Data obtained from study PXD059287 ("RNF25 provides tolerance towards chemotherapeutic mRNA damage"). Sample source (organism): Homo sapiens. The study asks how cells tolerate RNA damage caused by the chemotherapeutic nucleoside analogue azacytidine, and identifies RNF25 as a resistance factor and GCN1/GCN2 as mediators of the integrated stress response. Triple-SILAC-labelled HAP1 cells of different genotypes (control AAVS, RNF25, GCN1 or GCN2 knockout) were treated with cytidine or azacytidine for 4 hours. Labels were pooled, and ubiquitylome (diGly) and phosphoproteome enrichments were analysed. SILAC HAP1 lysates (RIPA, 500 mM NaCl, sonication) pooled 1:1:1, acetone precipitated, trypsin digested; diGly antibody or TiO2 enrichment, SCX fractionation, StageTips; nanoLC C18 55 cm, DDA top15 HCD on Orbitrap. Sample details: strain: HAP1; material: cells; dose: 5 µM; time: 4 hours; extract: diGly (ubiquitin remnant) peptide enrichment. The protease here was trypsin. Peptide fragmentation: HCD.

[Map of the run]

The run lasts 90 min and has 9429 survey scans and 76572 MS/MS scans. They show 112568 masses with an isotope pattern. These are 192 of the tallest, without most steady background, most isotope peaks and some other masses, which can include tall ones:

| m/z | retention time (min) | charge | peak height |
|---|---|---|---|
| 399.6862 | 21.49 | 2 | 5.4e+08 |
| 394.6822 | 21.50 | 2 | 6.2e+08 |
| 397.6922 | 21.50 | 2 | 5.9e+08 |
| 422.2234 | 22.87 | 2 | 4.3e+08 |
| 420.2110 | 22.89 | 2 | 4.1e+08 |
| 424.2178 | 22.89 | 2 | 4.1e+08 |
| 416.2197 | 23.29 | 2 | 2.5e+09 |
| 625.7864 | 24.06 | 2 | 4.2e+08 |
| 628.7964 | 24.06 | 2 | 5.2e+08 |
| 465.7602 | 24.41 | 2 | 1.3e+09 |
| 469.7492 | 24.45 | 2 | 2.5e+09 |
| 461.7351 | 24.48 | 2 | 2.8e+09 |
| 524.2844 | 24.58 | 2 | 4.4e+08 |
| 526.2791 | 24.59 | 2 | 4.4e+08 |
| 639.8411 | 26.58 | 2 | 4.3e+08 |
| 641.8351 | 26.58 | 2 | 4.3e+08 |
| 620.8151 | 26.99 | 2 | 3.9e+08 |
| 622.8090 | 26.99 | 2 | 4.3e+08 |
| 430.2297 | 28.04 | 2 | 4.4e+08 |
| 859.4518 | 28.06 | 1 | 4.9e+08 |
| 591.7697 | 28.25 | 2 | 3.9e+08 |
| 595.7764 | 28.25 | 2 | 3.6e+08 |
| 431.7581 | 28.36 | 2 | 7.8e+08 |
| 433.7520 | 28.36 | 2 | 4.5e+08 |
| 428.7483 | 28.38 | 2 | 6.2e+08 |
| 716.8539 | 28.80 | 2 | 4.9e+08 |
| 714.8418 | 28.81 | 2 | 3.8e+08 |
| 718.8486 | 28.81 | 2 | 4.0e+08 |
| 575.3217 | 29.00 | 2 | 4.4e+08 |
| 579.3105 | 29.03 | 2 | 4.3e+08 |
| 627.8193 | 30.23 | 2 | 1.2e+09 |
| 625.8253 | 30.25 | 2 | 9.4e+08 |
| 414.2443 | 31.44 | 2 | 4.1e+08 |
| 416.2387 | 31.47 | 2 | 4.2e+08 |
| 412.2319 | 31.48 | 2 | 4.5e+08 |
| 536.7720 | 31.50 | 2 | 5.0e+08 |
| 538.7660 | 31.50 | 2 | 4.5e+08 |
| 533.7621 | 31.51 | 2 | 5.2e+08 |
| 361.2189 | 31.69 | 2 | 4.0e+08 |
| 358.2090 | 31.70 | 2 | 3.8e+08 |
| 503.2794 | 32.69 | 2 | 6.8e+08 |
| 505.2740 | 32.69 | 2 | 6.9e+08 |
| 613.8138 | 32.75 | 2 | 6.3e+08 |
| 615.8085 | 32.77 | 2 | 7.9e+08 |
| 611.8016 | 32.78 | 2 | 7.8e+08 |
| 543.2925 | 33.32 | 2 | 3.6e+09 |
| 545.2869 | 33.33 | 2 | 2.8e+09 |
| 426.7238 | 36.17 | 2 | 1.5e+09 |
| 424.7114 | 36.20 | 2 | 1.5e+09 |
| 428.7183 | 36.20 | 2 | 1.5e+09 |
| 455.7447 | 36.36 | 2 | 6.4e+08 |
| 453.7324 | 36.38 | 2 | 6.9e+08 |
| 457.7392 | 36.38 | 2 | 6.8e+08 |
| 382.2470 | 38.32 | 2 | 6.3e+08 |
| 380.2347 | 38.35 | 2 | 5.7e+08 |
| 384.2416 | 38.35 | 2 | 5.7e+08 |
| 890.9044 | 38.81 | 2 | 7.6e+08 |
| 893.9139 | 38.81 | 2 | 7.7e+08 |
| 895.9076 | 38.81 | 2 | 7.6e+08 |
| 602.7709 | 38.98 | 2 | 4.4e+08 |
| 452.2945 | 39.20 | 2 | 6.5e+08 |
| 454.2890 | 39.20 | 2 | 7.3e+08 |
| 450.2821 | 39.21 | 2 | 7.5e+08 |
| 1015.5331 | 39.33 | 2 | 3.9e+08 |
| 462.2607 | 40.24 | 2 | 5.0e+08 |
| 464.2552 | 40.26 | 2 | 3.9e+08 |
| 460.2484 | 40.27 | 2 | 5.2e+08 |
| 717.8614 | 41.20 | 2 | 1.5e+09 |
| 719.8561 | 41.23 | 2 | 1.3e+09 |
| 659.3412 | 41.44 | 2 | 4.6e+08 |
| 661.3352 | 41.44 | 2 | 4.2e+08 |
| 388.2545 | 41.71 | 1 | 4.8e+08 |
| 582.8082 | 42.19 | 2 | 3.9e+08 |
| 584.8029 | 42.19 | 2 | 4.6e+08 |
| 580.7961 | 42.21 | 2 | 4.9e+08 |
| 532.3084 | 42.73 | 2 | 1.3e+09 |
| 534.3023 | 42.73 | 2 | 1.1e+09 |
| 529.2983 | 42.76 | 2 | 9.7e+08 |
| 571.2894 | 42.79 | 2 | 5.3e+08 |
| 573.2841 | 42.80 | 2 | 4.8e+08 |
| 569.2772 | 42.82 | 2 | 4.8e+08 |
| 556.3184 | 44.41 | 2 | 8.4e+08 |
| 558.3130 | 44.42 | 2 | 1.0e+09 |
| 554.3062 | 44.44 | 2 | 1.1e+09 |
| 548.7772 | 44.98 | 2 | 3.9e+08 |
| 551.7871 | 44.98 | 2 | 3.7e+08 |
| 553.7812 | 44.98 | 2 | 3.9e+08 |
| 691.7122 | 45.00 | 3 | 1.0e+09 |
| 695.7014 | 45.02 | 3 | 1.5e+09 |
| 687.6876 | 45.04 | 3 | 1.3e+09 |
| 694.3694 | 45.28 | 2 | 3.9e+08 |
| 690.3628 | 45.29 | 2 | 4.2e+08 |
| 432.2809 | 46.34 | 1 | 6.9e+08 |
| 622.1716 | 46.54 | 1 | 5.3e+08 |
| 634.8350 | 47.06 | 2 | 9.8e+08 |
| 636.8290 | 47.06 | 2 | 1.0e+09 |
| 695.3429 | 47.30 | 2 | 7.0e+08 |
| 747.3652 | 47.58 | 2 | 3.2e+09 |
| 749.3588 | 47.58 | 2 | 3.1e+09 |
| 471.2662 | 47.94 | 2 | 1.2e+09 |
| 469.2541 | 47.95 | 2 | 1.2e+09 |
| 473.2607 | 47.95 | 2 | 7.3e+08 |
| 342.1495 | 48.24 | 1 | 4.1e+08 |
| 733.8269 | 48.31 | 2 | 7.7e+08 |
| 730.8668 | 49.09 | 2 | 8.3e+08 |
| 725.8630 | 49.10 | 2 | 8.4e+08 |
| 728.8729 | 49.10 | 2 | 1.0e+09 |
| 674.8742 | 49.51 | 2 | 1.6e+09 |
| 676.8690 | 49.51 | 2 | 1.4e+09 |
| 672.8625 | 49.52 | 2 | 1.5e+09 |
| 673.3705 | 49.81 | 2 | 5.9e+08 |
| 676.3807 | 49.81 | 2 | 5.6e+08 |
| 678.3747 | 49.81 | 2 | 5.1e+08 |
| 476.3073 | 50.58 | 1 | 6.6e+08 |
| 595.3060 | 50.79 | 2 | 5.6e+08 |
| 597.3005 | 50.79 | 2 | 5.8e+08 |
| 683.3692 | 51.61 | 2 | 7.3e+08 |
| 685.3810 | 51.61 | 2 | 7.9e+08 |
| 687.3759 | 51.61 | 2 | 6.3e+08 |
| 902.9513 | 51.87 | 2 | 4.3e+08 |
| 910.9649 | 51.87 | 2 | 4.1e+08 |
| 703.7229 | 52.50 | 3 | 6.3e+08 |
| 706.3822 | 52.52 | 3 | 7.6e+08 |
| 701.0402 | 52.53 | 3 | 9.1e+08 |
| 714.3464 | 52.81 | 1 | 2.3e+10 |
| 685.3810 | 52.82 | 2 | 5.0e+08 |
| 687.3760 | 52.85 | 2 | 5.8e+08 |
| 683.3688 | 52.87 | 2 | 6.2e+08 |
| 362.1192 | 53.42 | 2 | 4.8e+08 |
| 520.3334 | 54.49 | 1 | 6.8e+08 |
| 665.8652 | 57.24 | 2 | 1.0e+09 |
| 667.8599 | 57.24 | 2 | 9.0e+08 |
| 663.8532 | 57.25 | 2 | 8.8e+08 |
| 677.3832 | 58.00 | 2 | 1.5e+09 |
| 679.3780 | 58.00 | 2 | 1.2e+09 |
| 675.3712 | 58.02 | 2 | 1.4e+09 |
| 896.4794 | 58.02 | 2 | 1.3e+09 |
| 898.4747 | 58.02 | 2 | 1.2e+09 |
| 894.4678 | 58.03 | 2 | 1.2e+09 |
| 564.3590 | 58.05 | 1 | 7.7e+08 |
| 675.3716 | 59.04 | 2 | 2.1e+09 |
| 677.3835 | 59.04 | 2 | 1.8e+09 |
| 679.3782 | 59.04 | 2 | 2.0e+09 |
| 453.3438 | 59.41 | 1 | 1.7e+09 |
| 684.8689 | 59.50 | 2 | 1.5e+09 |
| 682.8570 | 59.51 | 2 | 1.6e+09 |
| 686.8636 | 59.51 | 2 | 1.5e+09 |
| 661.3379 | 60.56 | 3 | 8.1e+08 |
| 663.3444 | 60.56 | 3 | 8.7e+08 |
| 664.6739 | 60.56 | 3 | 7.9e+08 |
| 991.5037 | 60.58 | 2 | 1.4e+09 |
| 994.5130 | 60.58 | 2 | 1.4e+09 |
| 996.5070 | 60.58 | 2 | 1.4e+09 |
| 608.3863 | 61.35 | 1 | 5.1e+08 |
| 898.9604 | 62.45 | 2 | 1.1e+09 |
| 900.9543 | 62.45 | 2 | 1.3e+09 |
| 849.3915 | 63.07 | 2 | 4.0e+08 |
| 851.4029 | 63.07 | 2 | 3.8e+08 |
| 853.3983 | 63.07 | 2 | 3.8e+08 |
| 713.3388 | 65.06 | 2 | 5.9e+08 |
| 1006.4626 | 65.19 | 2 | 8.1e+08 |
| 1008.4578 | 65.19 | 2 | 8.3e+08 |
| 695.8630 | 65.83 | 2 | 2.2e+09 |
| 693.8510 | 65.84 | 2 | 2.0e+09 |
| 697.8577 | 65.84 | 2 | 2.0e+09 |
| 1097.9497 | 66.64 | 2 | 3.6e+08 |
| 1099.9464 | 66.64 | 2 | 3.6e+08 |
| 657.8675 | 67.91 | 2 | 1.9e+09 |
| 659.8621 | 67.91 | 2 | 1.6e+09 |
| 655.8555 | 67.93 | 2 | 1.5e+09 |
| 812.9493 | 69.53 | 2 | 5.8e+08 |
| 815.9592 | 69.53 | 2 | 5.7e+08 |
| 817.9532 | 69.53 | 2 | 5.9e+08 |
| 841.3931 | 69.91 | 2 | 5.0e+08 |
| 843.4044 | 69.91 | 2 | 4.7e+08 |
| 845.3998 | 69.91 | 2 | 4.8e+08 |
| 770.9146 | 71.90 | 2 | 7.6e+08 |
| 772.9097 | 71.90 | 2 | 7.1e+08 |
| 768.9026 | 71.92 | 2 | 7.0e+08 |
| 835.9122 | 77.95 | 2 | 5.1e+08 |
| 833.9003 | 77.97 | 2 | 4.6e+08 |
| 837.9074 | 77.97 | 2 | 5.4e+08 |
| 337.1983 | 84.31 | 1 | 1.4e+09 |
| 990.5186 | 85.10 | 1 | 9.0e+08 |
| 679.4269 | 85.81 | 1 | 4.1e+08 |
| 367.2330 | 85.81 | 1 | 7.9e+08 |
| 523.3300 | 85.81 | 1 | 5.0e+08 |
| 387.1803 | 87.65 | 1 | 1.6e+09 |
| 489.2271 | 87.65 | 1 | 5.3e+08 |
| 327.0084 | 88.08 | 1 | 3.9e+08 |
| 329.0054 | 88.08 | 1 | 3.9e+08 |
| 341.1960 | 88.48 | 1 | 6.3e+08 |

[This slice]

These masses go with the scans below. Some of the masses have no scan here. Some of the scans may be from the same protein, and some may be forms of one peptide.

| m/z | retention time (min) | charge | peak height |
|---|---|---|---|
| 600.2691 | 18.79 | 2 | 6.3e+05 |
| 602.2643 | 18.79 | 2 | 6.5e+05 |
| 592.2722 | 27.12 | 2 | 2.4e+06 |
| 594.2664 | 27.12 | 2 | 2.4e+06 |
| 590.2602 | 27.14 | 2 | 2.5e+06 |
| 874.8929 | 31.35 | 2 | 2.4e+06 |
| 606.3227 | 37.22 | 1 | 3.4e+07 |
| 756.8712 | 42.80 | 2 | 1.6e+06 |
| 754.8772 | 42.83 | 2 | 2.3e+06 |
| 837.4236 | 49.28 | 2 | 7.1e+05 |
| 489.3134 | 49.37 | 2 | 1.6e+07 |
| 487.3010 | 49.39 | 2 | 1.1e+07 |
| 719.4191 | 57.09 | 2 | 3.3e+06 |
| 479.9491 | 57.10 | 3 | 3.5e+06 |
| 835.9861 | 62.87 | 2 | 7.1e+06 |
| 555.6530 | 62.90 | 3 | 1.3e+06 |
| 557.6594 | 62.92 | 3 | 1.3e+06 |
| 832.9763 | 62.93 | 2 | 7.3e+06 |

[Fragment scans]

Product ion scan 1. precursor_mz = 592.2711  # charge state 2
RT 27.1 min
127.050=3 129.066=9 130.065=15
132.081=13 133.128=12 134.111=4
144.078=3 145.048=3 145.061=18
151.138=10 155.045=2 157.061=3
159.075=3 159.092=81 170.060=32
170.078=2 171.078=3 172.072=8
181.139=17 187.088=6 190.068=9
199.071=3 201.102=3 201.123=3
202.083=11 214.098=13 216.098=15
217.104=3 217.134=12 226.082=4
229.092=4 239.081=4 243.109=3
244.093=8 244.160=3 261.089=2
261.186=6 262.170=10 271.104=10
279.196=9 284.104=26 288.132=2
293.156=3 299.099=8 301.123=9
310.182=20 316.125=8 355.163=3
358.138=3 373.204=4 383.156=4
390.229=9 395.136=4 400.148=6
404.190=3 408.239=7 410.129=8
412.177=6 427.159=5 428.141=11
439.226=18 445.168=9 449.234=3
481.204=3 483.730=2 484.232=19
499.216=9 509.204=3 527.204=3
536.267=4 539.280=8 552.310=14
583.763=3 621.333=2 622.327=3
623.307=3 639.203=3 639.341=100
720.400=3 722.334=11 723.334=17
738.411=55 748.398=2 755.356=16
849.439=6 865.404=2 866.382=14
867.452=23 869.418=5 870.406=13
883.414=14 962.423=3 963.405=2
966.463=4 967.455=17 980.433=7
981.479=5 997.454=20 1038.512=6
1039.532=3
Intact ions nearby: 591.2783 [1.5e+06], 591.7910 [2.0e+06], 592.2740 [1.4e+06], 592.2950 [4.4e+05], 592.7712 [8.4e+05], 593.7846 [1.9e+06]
Likeliest peptide: WNQDTMEQK(+4.03)
Confidence in the match: confident, 99%
Lower-ranked matches: none found
From: Splicing factor 1 (SF1, Q15637)
Annotated peaks:
151.138,y1
279.196,y2
408.239,y3
539.280,y4
755.356,y6
883.414,y7
997.454,y8
133.128,y1-18
134.111,y1-17
261.186,y2-18
262.170,y2-17
390.229,y3-18
865.404,y7-18
866.382,y7-17
980.433,y8-17
284.104,b2-17
583.763,precursor-17^2
358.138,NQD internal
159.092,immonium W

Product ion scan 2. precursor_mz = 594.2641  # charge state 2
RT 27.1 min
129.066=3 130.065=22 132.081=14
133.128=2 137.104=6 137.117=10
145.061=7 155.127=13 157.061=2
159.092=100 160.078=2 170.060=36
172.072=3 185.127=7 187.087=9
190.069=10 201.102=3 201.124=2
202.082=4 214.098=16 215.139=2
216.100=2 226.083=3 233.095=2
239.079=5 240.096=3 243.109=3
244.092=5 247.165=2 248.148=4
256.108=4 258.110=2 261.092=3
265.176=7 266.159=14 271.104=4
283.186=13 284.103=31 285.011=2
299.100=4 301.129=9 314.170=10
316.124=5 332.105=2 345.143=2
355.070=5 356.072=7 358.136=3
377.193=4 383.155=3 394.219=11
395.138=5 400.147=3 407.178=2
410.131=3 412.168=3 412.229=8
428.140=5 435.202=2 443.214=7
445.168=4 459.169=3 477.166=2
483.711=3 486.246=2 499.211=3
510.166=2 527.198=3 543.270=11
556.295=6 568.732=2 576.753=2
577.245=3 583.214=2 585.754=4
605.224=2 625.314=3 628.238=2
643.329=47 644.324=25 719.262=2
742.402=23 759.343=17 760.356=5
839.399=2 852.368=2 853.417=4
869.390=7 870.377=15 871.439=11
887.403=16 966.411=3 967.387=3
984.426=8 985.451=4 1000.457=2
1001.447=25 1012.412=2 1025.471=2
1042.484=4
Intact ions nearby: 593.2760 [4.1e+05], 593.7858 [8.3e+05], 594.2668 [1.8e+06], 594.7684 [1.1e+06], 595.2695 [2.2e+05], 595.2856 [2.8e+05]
Compared with scan 1, this peptide measures about 3.99 Da heavier. Moved by the same mass: that scan's y1 to 155.127, y2 to 283.186, y3 to 412.229, y4 to 543.270, y6 to 759.343.
Likeliest peptide: WNQDTMEQK(+8.01)
Confidence in the match: confident, 99%
Lower-ranked matches: none found
From: Splicing factor 1 (SF1, Q15637)
Annotated peaks:
155.127,y1
283.186,y2
412.229,y3
543.270,y4
644.324,y5
759.343,y6
887.403,y7
1001.447,y8
301.129,b2
137.117,y1-18
265.176,y2-18
266.159,y2-17
394.219,y3-18
869.390,y7-18
870.377,y7-17
435.202,y7-18^2
984.426,y8-17
284.103,b2-17
628.238,b5-17
585.754,precursor-17^2
216.100,QD-28 internal
233.095,TM internal
240.096,EQ-18 internal
243.109,NQ internal
244.092,QD internal
258.110,EQ internal
261.092,ME internal
345.143,QDT internal
358.136,NQD internal
477.166,DTME internal
159.092,immonium W

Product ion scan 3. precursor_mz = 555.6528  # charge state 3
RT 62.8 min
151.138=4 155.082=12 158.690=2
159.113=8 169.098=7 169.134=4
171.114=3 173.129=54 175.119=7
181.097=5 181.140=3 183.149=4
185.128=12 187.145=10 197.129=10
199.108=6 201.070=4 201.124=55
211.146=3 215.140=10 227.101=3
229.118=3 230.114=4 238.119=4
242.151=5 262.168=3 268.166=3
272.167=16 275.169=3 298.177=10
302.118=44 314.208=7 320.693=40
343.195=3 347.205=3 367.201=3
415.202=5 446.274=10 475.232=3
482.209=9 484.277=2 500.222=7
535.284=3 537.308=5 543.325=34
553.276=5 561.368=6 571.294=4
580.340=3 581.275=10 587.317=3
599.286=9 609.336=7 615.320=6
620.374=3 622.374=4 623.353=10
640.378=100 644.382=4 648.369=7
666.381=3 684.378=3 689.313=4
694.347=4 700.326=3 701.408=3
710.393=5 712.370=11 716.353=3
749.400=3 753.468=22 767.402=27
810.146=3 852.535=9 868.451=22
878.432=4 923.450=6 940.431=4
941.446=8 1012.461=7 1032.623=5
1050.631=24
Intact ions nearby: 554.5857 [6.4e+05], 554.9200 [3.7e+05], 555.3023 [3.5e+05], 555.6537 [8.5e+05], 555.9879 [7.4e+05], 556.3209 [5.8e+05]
Likeliest peptide: TVIPGM(+15.99)PTVIPPGLTR
Confidence in the match: fairly confident, 95%
Lower-ranked matches: none found
From: Splicing factor 1 (SF1, Q15637)
Annotated peaks:
175.119,y1
446.274,y4
543.325,y5
272.167,y5^2
640.378,y6
320.693,y6^2
753.468,y7
852.535,y8
1050.631,y10
201.124,b2
314.208,b3
615.320,b6
712.370,b7
622.374,y6-18
623.353,y6-17
1032.623,y10-18
648.369,b7-64
173.129,a2
684.378,a7
155.082,PG internal
171.114,GL internal
181.097,PT-18 internal
183.149,IP-28 internal
187.145,LT-28 internal
197.129,LT-18 internal
199.108,PT internal
211.146,IP internal
215.140,LT internal
268.166,IPG internal
298.177,PTV internal
302.118,PGM(+15.99) internal
415.202,IPGM(+15.99) internal
500.222,PGM(+15.99)PT internal
599.286,PGM(+15.99)PTV internal

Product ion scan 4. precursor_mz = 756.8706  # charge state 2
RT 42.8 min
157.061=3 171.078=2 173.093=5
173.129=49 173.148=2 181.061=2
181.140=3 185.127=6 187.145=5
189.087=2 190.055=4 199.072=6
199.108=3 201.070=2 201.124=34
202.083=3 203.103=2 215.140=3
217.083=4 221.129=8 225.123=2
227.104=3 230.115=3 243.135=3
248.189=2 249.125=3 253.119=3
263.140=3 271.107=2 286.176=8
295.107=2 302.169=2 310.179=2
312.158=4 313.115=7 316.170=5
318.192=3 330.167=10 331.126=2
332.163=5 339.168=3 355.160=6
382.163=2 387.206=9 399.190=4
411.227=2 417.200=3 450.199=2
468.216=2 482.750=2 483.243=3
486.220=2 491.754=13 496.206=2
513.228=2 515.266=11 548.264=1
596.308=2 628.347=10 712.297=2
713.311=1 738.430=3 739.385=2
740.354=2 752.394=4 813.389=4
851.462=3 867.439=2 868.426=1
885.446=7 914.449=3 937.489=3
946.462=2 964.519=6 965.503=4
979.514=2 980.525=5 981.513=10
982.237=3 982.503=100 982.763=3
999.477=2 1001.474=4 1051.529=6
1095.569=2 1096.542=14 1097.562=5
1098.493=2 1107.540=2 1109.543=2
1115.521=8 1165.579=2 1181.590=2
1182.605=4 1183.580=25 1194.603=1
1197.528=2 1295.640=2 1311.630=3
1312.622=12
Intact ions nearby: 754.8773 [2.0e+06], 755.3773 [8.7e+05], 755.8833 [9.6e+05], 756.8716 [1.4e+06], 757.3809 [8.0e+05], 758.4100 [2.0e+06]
Likeliest peptide: SLESNPEQLQAMR(+10.01)
Confidence in the match: confident, 99%
Lower-ranked matches: none found
From: Helicase MOV-10 (MOV10, Q9HCE1)
Annotated peaks:
185.127,y1
316.170,y2
387.206,y3
515.266,y4
628.347,y5
885.446,y7
982.503,y8
491.754,y8^2
1096.542,y9
1183.580,y10
1312.622,y11
201.124,b2
330.167,b3
417.200,b4
739.385,y6-17
867.439,y7-18
868.426,y7-17
482.750,y8-18^2
483.243,y8-17^2
1165.579,y10-18
312.158,b3-18
399.190,b4-18
513.228,b5-18
173.129,a2
302.169,a3
189.087,ES-28 internal
199.072,ES-18 internal
199.108,PE-28 internal
202.083,SN internal
215.140,LE-28 internal
217.083,ES internal
225.123,LE-18 internal
227.104,PE internal
243.135,LE internal
313.115,ESN-18 internal
331.126,ESN internal
355.160,PEQ internal
596.308,PEQLQ internal

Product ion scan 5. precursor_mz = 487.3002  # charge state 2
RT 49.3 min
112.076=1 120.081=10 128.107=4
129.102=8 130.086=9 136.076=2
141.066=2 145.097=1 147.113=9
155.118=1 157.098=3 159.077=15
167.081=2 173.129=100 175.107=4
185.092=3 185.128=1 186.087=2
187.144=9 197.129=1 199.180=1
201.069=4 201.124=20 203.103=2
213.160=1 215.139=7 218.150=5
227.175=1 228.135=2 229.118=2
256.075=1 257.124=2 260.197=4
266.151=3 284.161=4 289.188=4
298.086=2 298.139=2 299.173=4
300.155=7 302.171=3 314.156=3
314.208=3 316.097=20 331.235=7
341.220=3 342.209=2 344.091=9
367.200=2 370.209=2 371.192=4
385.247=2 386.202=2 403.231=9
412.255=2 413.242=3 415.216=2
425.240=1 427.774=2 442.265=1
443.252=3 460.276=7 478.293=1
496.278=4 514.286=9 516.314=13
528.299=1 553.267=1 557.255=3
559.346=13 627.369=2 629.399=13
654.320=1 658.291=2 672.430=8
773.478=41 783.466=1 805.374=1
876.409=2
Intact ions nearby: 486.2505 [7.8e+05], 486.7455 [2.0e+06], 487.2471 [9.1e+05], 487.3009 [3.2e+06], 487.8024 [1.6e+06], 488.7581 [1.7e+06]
Likeliest peptide: TVTLVEAIK
Confidence in the match: confident, 99%
Lower-ranked matches: none found
From: Helicase MOV-10 (MOV10, Q9HCE1)
Annotated peaks:
147.113,y1
260.197,y2
331.235,y3
460.276,y4
559.346,y5
672.430,y6
773.478,y7
201.124,b2
302.171,b3
129.102,y1-18
130.086,y1-17
314.208,y3-17
442.265,y4-18
443.252,y4-17
427.774,y8-18^2
284.161,b3-18
173.129,a2
478.293,precursor-18^2
185.128,AI internal
187.144,TL-28 internal
197.129,TL-18 internal
213.160,LV internal
215.139,TL internal
229.118,VE internal
300.155,VEA internal
413.242,LVEA internal

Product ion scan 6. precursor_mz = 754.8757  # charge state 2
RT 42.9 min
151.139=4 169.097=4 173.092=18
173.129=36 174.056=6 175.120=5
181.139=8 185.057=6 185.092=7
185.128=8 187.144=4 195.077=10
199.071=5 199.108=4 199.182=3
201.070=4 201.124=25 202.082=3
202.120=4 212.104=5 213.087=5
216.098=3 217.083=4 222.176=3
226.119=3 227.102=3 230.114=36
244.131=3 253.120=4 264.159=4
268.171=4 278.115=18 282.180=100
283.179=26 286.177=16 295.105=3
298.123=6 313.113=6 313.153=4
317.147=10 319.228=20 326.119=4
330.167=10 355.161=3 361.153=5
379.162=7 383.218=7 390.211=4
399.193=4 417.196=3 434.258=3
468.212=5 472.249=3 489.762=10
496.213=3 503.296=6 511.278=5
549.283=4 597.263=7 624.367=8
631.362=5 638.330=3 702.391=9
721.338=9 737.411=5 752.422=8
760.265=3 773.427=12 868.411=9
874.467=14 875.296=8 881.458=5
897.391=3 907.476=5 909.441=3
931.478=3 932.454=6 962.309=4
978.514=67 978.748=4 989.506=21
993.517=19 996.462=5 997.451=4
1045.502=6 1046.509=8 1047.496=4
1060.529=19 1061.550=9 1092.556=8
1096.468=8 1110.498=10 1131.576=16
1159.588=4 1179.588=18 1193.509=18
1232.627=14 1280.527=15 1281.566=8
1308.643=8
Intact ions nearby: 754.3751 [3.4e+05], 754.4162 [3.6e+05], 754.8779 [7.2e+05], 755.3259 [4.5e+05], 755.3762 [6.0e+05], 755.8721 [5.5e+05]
Against scan 4, the neutral mass is about 3.99 Da lighter. Recurring here: that scan's b2, b3 and b4. Moved by the same mass: scan 4's y1 to 181.139, y3 to 383.218, y4 to 511.278, y5 to 624.367, y7 to 881.458.
Likeliest peptide: SLESNPEQLQAMR(+6.02)
Confidence in the match: confident, 99%
Lower-ranked matches: none found
From: Helicase MOV-10 (MOV10, Q9HCE1)
Annotated peaks:
181.139,y1
383.218,y3
511.278,y4
624.367,y5
752.422,y6
881.458,y7
978.514,y8
489.762,y8^2
1092.556,y9
1179.588,y10
1308.643,y11
201.124,b2
330.167,b3
417.196,b4
399.193,b4-18
173.129,a2
355.161,PEQ internal

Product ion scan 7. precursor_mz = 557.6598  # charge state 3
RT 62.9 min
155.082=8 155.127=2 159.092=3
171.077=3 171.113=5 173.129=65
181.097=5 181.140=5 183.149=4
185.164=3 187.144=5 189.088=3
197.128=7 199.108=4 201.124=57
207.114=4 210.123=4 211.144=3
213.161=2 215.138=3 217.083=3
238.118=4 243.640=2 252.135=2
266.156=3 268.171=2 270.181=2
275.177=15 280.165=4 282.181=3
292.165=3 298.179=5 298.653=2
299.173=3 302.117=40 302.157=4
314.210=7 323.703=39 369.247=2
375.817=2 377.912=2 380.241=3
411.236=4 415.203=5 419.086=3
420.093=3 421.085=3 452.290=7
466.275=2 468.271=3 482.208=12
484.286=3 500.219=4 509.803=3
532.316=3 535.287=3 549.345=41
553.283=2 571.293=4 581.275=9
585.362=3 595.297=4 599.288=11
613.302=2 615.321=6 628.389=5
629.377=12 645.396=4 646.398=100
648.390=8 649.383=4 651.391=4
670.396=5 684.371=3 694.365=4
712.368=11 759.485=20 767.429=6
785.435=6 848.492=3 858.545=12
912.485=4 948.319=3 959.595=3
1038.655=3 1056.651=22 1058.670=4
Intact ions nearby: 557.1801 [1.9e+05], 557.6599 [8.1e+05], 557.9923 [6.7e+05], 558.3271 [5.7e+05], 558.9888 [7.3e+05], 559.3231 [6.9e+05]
Compared with scan 3, the neutral mass is about 6.02 Da heavier. Shared peaks include scan 3's b2, b3, b6 and b7. Shifted by that mass, divided by the ion's charge: that scan's y1 to 181.140, y4 to 452.290, y5 to 549.345, y5^2 to 275.177, y6 to 646.398.
Likeliest peptide: TVIPGM(+15.99)PTVIPPGLTR(+6.02)
Confidence in the match: fairly confident, 85%
Lower-ranked matches: TVIP(+15.99)GMPTVIPPGLTR(+6.02), doubtful, 15%
Too few site-determining ions to place the modification firmly.
From: Splicing factor 1 (SF1, Q15637)
Annotated peaks (first sequence):
181.140,y1
452.290,y4
549.345,y5
275.177,y5^2
646.398,y6
323.703,y6^2
759.485,y7
380.241,y7^2
858.545,y8
959.595,y9
1056.651,y10
201.124,b2
314.210,b3
615.321,b6
712.368,b7
912.485,b9
532.316,y5-17
628.389,y6-18
629.377,y6-17
1038.655,y10-18
694.365,b7-18
848.492,b9-64
173.129,a2
684.371,a7
155.082,PG internal
171.113,GL internal
181.097,PT-18 internal
183.149,IP-28 internal
185.164,VI-28 internal
187.144,LT-28 internal
197.128,LT-18 internal
199.108,PT internal
211.144,IP internal
213.161,VI internal
215.138,LT internal
252.135,PPG internal
302.117,PGM(+15.99) internal
415.203,IPGM(+15.99) internal
500.219,PGM(+15.99)PT internal
599.288,PGM(+15.99)PTV internal

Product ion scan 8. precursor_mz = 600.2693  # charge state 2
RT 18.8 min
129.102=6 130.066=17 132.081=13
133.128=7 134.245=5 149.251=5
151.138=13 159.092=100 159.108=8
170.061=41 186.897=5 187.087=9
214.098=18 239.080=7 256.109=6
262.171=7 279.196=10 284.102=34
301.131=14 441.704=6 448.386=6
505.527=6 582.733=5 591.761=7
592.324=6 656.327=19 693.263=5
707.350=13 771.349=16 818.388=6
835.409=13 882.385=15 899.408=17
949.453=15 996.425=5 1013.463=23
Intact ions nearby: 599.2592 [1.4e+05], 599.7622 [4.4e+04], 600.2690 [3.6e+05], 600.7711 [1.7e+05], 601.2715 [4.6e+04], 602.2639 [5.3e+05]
Against scan 1, the neutral mass is about 16.00 Da heavier. The peaks in common include that scan's y1 and y2. Shifted by that mass: scan 1's y6 to 771.349, y7 to 899.408.
Likeliest peptide: WNQDTM(+15.99)EQK(+4.03)
Confidence in the match: confident, 99%
Lower-ranked matches: none found
From: Splicing factor 1 (SF1, Q15637)
Annotated peaks:
151.138,y1
279.196,y2
656.327,y5
771.349,y6
899.408,y7
301.131,b2
133.128,y1-18
262.171,y2-17
592.324,y5-64
707.350,y6-64
835.409,y7-64
882.385,y7-17
949.453,y8-64
996.425,y8-17
284.102,b2-17
591.761,precursor-17^2
159.092,immonium W

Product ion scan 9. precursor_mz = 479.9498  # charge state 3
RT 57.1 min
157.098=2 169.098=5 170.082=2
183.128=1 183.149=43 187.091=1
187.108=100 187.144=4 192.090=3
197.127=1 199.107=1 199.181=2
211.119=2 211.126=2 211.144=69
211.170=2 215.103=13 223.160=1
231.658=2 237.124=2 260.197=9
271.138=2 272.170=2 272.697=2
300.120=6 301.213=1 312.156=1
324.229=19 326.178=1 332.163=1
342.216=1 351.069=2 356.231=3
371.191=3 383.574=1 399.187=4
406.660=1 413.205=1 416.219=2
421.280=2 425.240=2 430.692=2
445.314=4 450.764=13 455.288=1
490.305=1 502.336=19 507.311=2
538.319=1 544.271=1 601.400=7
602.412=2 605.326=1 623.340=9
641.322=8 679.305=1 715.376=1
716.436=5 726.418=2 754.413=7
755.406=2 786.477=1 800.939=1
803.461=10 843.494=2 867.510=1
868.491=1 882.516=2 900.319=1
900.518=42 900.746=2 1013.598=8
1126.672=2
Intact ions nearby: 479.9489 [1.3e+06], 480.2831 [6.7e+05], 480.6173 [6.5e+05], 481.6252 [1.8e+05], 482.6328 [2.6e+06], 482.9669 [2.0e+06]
Likeliest peptide: DVPLLPSDVK(+114.04)LK
Confidence in the match: confident, 99%
Lower-ranked matches: none found
From: Helicase MOV-10 (MOV10, Q9HCE1)
Annotated peaks:
260.197,y2
502.336,y3
601.400,y4
716.436,y5
803.461,y6
900.518,y7
450.764,y7^2
1013.598,y8
507.311,y8^2
1126.672,y9
215.103,b2
312.156,b3
425.240,b4
538.319,b5
882.516,y7-18
187.108,a2
183.149,PL-28 internal
197.127,VP internal
211.144,PL internal
300.120,PSD internal
324.229,PLL internal
342.216,VK(+114.04) internal
356.231,K(+114.04)L internal
399.187,PSDV internal
413.205,LPSD internal
421.280,PLLP internal
544.271,SDVK(+114.04) internal
623.340,PLLPSD internal
641.322,PSDVK(+114.04) internal
754.413,PSDVK(+114.04)L internal

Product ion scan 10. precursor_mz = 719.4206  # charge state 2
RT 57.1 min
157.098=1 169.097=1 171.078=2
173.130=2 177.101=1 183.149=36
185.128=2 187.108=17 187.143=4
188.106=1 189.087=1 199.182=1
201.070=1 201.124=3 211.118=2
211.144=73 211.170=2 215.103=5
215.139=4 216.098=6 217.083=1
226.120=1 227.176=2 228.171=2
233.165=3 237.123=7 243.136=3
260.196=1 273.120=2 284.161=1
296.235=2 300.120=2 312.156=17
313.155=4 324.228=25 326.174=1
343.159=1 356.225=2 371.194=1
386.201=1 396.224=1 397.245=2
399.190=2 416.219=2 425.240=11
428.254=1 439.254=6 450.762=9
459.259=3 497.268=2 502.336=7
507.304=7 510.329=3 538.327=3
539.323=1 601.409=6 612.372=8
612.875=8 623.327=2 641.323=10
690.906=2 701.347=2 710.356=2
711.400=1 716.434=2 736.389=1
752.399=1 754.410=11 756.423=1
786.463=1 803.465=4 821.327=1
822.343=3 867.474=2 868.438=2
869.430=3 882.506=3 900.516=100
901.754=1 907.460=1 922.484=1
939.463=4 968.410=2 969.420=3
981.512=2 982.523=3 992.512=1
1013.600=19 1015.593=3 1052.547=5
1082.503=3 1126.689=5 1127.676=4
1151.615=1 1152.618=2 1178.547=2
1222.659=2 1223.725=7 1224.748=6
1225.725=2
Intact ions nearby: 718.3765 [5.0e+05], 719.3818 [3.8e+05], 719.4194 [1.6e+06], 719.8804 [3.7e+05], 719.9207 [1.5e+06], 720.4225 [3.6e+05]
The same neutral mass as scan 9, at another charge and at about the same time. The peaks in common include that scan's y4, y5, y6, y7, y7^2, y8, y8^2 and y9.
Likeliest peptide: DVPLLPSDVK(+114.04)LK
Confidence in the match: fairly confident, 85%
Lower-ranked matches: DVPLLPSDVKLK(+114.04), doubtful, 15%
Too few site-determining ions to place the modification firmly.
From: Helicase MOV-10 (MOV10, Q9HCE1)
Annotated peaks (first sequence):
260.196,y2
502.336,y3
601.409,y4
716.434,y5
803.465,y6
900.516,y7
450.762,y7^2
1013.600,y8
507.304,y8^2
1126.689,y9
612.372,y10^2
215.103,b2
312.156,b3
425.240,b4
538.327,b5
882.506,y7-18
187.108,a2
284.161,a3
397.245,a4
510.329,a5
183.149,PL-28 internal
199.182,LL-28 internal
211.144,PL internal
227.176,LL internal
300.120,PSD internal
324.228,PLL internal
399.190,PSDV internal
641.323,PSDVK(+114.04) internal
754.410,PSDVK(+114.04)L internal
612.875,y10^2 M+1

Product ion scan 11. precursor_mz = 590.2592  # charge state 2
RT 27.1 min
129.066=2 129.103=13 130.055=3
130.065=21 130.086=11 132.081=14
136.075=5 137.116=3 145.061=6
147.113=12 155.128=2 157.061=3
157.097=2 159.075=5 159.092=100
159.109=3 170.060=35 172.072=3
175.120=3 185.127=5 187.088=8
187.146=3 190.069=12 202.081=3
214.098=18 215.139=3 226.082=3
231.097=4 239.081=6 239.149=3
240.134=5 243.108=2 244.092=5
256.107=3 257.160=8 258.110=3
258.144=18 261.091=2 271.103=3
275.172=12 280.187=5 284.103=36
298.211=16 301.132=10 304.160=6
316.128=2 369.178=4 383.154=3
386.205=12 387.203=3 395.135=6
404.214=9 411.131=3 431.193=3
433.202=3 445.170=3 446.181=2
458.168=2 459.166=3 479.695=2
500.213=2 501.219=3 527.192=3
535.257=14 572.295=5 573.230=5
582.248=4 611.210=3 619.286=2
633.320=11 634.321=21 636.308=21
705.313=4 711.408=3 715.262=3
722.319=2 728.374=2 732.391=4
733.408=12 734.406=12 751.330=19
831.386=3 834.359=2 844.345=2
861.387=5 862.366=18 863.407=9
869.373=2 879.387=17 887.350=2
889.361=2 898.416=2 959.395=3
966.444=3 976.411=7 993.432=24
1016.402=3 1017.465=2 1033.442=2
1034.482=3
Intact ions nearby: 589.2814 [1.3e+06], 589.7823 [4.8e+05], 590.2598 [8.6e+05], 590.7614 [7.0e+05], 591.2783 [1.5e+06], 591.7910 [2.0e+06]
Relative to scan 1, this peptide measures about 4.02 Da lighter. Moved by the same mass: that scan's y1 to 147.113, y2 to 275.172, y3 to 404.214, y4 to 535.257, y6 to 751.330.
Likeliest peptide: WNQDTMEQK
Confidence in the match: confident, 99%
Lower-ranked matches: none found
From: Splicing factor 1 (SF1, Q15637)
Annotated peaks:
147.113,y1
275.172,y2
404.214,y3
535.257,y4
636.308,y5
751.330,y6
879.387,y7
993.432,y8
301.132,b2
129.103,y1-18
130.086,y1-17
257.160,y2-18
258.144,y2-17
386.205,y3-18
861.387,y7-18
862.366,y7-17
431.193,y7-18^2
976.411,y8-17
284.103,b2-17
527.192,b4-17
243.108,NQ internal
244.092,QD internal
258.110,EQ internal
261.091,ME internal
159.092,immonium W
Likely interfering peptide: SGGNEVSIEER, 2+, precursor 588.78. Ions: b2 145.061, y1 175.120, b3 202.081, y2 304.160, b4 316.128, y3 433.202, b5 445.170, y5 633.320, y6 732.391

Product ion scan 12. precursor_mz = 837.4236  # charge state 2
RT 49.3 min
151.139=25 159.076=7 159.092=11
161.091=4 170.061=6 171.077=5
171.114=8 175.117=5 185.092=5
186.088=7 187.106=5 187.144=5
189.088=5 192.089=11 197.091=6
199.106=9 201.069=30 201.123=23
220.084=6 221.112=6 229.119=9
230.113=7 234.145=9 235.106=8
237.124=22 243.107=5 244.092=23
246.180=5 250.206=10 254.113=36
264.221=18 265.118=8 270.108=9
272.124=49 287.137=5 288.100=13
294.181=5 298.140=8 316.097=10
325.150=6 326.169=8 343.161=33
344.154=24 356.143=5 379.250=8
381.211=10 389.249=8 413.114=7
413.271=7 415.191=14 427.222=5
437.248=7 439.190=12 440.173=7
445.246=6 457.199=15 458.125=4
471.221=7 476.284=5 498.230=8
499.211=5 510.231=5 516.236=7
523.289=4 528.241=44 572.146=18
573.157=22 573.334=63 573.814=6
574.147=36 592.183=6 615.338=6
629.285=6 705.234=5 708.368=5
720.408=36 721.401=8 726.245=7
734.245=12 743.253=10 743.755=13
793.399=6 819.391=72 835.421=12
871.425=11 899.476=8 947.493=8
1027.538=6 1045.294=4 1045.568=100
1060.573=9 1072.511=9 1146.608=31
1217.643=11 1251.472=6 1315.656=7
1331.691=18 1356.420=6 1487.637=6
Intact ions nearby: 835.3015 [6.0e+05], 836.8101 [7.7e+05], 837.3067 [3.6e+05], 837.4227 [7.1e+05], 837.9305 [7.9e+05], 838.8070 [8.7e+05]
Likeliest peptide: (+42.01)-ATGANATPLDFPSK(+114.04)K
Confidence in the match: leaning, 80%
Lower-ranked matches: (+42.01)-ATGANATPLDFPSKK(+114.04), doubtful, 10%
Too few site-determining ions to place the modification firmly.
From: Splicing factor 1 (SF1, Q15637)
Annotated peaks (first sequence):
389.249,y2
476.284,y3
573.334,y4
720.408,y5
835.421,y6
1045.568,y8
523.289,y8^2
1146.608,y9
573.814,y9^2
1217.643,y10
1331.691,y11
272.124,b3
343.161,b4
457.199,b5
528.241,b6
629.285,b7
1027.538,y8-18
197.091,b2-18
254.113,b3-18
325.150,b4-18
439.190,b5-18
440.173,b5-17
510.231,b6-18
187.106,a2
159.076,TG internal
171.114,TP-28 internal
185.092,PS internal
186.088,AN internal
199.106,TP internal
201.123,LD-28 internal
229.119,LD internal
230.113,TGA internal
243.107,GAN internal
287.137,NAT internal
326.169,PLD internal
344.154,TGAN internal

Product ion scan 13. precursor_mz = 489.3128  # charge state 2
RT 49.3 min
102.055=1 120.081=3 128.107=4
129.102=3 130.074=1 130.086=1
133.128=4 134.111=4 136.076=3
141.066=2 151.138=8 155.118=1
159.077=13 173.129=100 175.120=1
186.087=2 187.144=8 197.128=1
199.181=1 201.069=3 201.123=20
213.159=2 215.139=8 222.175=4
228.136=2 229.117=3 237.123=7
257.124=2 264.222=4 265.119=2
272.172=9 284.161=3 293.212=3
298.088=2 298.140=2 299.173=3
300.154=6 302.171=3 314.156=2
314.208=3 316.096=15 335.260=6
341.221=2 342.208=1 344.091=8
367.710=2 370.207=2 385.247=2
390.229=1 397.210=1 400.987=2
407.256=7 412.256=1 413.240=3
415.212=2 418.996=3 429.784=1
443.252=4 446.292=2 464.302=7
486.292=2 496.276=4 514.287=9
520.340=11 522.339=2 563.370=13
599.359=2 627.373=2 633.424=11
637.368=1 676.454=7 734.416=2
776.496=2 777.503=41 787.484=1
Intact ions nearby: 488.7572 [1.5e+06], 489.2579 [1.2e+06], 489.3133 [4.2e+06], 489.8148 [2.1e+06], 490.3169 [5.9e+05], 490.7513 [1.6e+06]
Relative to scan 5, this peptide measures about 4.03 Da heavier. Shared peaks include scan 5's b2 and b3. Moved by the same mass: scan 5's y1 to 151.138, y2 to 264.222, y3 to 335.260, y4 to 464.302, y5 to 563.370.
Likeliest peptide: TVTLVEAIK(+4.03)
Confidence in the match: confident, 99%
Lower-ranked matches: none found
From: Helicase MOV-10 (MOV10, Q9HCE1)
Annotated peaks:
151.138,y1
264.222,y2
335.260,y3
464.302,y4
563.370,y5
676.454,y6
777.503,y7
201.123,b2
302.171,b3
133.128,y1-18
134.111,y1-17
446.292,y4-18
429.784,y8-18^2
284.161,b3-18
173.129,a2
187.144,TL-28 internal
197.128,TL-18 internal
213.159,LV internal
215.139,TL internal
229.117,VE internal
300.154,VEA internal
314.208,VTL internal
413.240,LVEA internal
443.252,TLVE internal
102.055,immonium E

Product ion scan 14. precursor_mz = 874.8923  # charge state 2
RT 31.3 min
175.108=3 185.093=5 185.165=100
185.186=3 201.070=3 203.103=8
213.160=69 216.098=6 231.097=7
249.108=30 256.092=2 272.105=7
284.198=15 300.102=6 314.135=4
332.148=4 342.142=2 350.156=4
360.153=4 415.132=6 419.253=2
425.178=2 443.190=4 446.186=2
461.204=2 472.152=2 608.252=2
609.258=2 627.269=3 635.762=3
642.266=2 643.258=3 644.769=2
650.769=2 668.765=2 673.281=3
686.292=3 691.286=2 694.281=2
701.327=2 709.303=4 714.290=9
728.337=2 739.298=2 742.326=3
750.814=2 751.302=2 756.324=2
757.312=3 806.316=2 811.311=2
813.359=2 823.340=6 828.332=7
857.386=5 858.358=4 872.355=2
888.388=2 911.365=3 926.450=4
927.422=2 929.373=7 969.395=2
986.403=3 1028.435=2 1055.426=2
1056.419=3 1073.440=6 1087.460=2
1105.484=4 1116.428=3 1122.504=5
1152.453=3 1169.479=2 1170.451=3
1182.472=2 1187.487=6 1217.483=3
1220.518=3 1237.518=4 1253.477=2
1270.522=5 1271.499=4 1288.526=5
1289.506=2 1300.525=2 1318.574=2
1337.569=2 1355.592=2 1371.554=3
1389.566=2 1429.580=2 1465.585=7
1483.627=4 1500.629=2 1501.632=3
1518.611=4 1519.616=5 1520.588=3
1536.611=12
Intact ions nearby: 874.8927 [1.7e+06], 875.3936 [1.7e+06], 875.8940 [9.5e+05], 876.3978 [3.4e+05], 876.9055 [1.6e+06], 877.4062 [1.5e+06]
Likeliest peptide: IVAC[+125.0477]DGK[+114.0429]NTGSNTTE
Confidence in the match: fairly confident, 90%
Lower-ranked matches: none found
From: Transcription initiation factor IIA subunit 2 (GTF2A2, P52657)
Annotated peaks:
249.108,y2
350.156,y3
608.252,y6
709.303,y7
823.340,y8
1122.504,y10
1237.518,y11
1465.585,y12
1536.611,y13
213.160,b2
284.198,b3
926.450,b7
231.097,y2-18
332.148,y3-18
446.186,y4-18
691.286,y7-18
806.316,y8-17
1105.484,y10-17
1220.518,y11-17
1518.611,y13-18
1519.616,y13-17
742.326,b13-17^2
185.165,a2
175.108,TT-28 internal
185.093,TT-18 internal
203.103,TT internal
216.098,NT internal
272.105,AC[+125.0477]-28 internal
300.102,AC[+125.0477] internal
360.153,NTGS internal
472.152,AC[+125.0477]DG internal

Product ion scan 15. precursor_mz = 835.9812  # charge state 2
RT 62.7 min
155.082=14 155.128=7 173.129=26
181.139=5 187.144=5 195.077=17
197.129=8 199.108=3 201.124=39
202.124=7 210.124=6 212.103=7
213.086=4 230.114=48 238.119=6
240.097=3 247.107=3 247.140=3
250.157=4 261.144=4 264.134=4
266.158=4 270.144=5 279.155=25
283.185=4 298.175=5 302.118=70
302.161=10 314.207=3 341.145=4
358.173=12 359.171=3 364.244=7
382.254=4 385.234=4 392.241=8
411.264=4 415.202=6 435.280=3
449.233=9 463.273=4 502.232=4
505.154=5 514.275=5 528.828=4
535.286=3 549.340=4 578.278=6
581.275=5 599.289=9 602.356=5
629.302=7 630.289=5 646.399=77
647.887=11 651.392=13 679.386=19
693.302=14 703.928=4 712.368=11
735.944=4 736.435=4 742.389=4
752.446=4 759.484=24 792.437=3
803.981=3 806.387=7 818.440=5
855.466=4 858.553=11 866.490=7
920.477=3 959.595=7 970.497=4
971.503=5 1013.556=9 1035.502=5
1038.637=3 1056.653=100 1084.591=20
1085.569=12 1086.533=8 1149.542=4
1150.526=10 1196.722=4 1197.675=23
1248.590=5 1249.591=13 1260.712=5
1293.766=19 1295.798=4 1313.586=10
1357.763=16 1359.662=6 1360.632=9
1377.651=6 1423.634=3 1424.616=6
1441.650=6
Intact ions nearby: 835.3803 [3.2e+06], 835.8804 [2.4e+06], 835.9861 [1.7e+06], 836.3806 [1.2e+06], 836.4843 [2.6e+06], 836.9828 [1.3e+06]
The same neutral mass as scan 7, in a different charge state and at about the same time. The peaks in common include scan 7's b7, y1, y5, y6, y7, y8, y9 and y10.
Likeliest peptide: TVIPGM(+15.99)PTVIPPGLTR(+6.02)
Confidence in the match: confident, 99%
Lower-ranked matches: none found
From: Splicing factor 1 (SF1, Q15637)
Annotated peaks:
181.139,y1
549.340,y5
646.399,y6
759.484,y7
858.553,y8
959.595,y9
1056.653,y10
528.828,y10^2
1260.712,y12
1357.763,y13
679.386,y13^2
201.124,b2
314.207,b3
411.264,b4
712.368,b7
1038.637,y10-18
1293.766,y13-64
173.129,a2
803.981,precursor-64^2
298.175,PTV internal
302.118,PGM(+15.99) internal
415.202,IPGM(+15.99) internal
599.289,PGM(+15.99)PTV internal

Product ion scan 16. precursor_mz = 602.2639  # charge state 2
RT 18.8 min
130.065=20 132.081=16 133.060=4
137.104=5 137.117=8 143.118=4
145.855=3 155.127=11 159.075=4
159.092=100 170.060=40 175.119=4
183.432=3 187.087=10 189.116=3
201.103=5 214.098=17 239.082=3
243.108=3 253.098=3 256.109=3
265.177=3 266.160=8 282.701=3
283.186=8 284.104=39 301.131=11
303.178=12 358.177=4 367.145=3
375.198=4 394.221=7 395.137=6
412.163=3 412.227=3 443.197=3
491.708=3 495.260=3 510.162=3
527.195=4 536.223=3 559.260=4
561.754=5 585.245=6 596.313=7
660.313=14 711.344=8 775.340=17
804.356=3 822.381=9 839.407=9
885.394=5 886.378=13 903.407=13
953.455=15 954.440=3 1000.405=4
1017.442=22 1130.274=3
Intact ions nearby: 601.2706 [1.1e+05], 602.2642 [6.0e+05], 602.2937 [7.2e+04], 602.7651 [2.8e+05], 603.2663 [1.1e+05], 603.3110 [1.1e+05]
Against scan 2, the neutral mass is about 16.00 Da heavier. Shared peaks include scan 2's b2, y1, y2 and y3. Moved by the same mass: that scan's y4 to 559.260, y5 to 660.313, y6 to 775.340, y7 to 903.407, y8 to 1017.442.
Likeliest peptide: WNQDTM(+15.99)EQK(+8.01)
Confidence in the match: confident, 99%
Lower-ranked matches: none found
From: Splicing factor 1 (SF1, Q15637)
Annotated peaks:
155.127,y1
283.186,y2
412.227,y3
559.260,y4
660.313,y5
775.340,y6
903.407,y7
1017.442,y8
301.131,b2
137.117,y1-18
265.177,y2-18
266.160,y2-17
394.221,y3-18
596.313,y5-64
711.344,y6-64
885.394,y7-18
886.378,y7-17
443.197,y7-18^2
1000.405,y8-17
284.104,b2-17
412.163,b3-17
527.195,b4-17
243.108,NQ internal
159.092,immonium W

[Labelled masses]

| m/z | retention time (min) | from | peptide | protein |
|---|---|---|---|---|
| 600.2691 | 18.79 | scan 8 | WNQDTM(+15.99)EQK(+4.03) | SF1 |
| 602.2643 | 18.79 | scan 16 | WNQDTM(+15.99)EQK(+8.01) | SF1 |
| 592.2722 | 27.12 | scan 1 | WNQDTMEQK(+4.03) | SF1 |
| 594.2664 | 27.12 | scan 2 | WNQDTMEQK(+8.01) | SF1 |
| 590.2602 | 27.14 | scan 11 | WNQDTMEQK | SF1 |
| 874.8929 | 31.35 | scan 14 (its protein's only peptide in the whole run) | IVAC[+125.0477]DGK[+114.0429]NTGSNTTE | GTF2A2 (rests on one peptide) |
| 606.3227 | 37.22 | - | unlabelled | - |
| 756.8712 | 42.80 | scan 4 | SLESNPEQLQAMR(+10.01) | MOV10 |
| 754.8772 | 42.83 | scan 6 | SLESNPEQLQAMR(+6.02) | MOV10 |
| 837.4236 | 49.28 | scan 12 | (+42.01)-ATGANATPLDFPSK(+114.04)K (site uncertain) | SF1 |
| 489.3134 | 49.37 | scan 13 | TVTLVEAIK(+4.03) | MOV10 |
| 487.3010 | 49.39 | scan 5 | TVTLVEAIK | MOV10 |
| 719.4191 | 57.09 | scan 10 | DVPLLPSDVK(+114.04)LK (site uncertain) | MOV10 |
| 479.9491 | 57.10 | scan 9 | DVPLLPSDVK(+114.04)LK | MOV10 |
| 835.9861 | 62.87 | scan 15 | TVIPGM(+15.99)PTVIPPGLTR(+6.02) | SF1 |
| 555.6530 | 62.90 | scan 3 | TVIPGM(+15.99)PTVIPPGLTR | SF1 |
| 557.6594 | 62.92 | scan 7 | TVIPGM(+15.99)PTVIPPGLTR(+6.02) (site uncertain) | SF1 |
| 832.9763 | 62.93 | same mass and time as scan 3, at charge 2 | TVIPGM(+15.99)PTVIPPGLTR | SF1 |

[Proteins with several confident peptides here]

- Scans 1, 2, 3, 7, 8, 11, 12, 15 and 16: 3 peptides of Splicing factor 1 (SF1, Q15637). These scans cover residues 2-16 and 22-46 of its 639 residues.
- Scans 4, 5, 6, 9, 10 and 13: 3 peptides of Helicase MOV-10 (MOV10, Q9HCE1). These scans cover residues 480-491, 496-508 and 531-539 of its 1003 residues.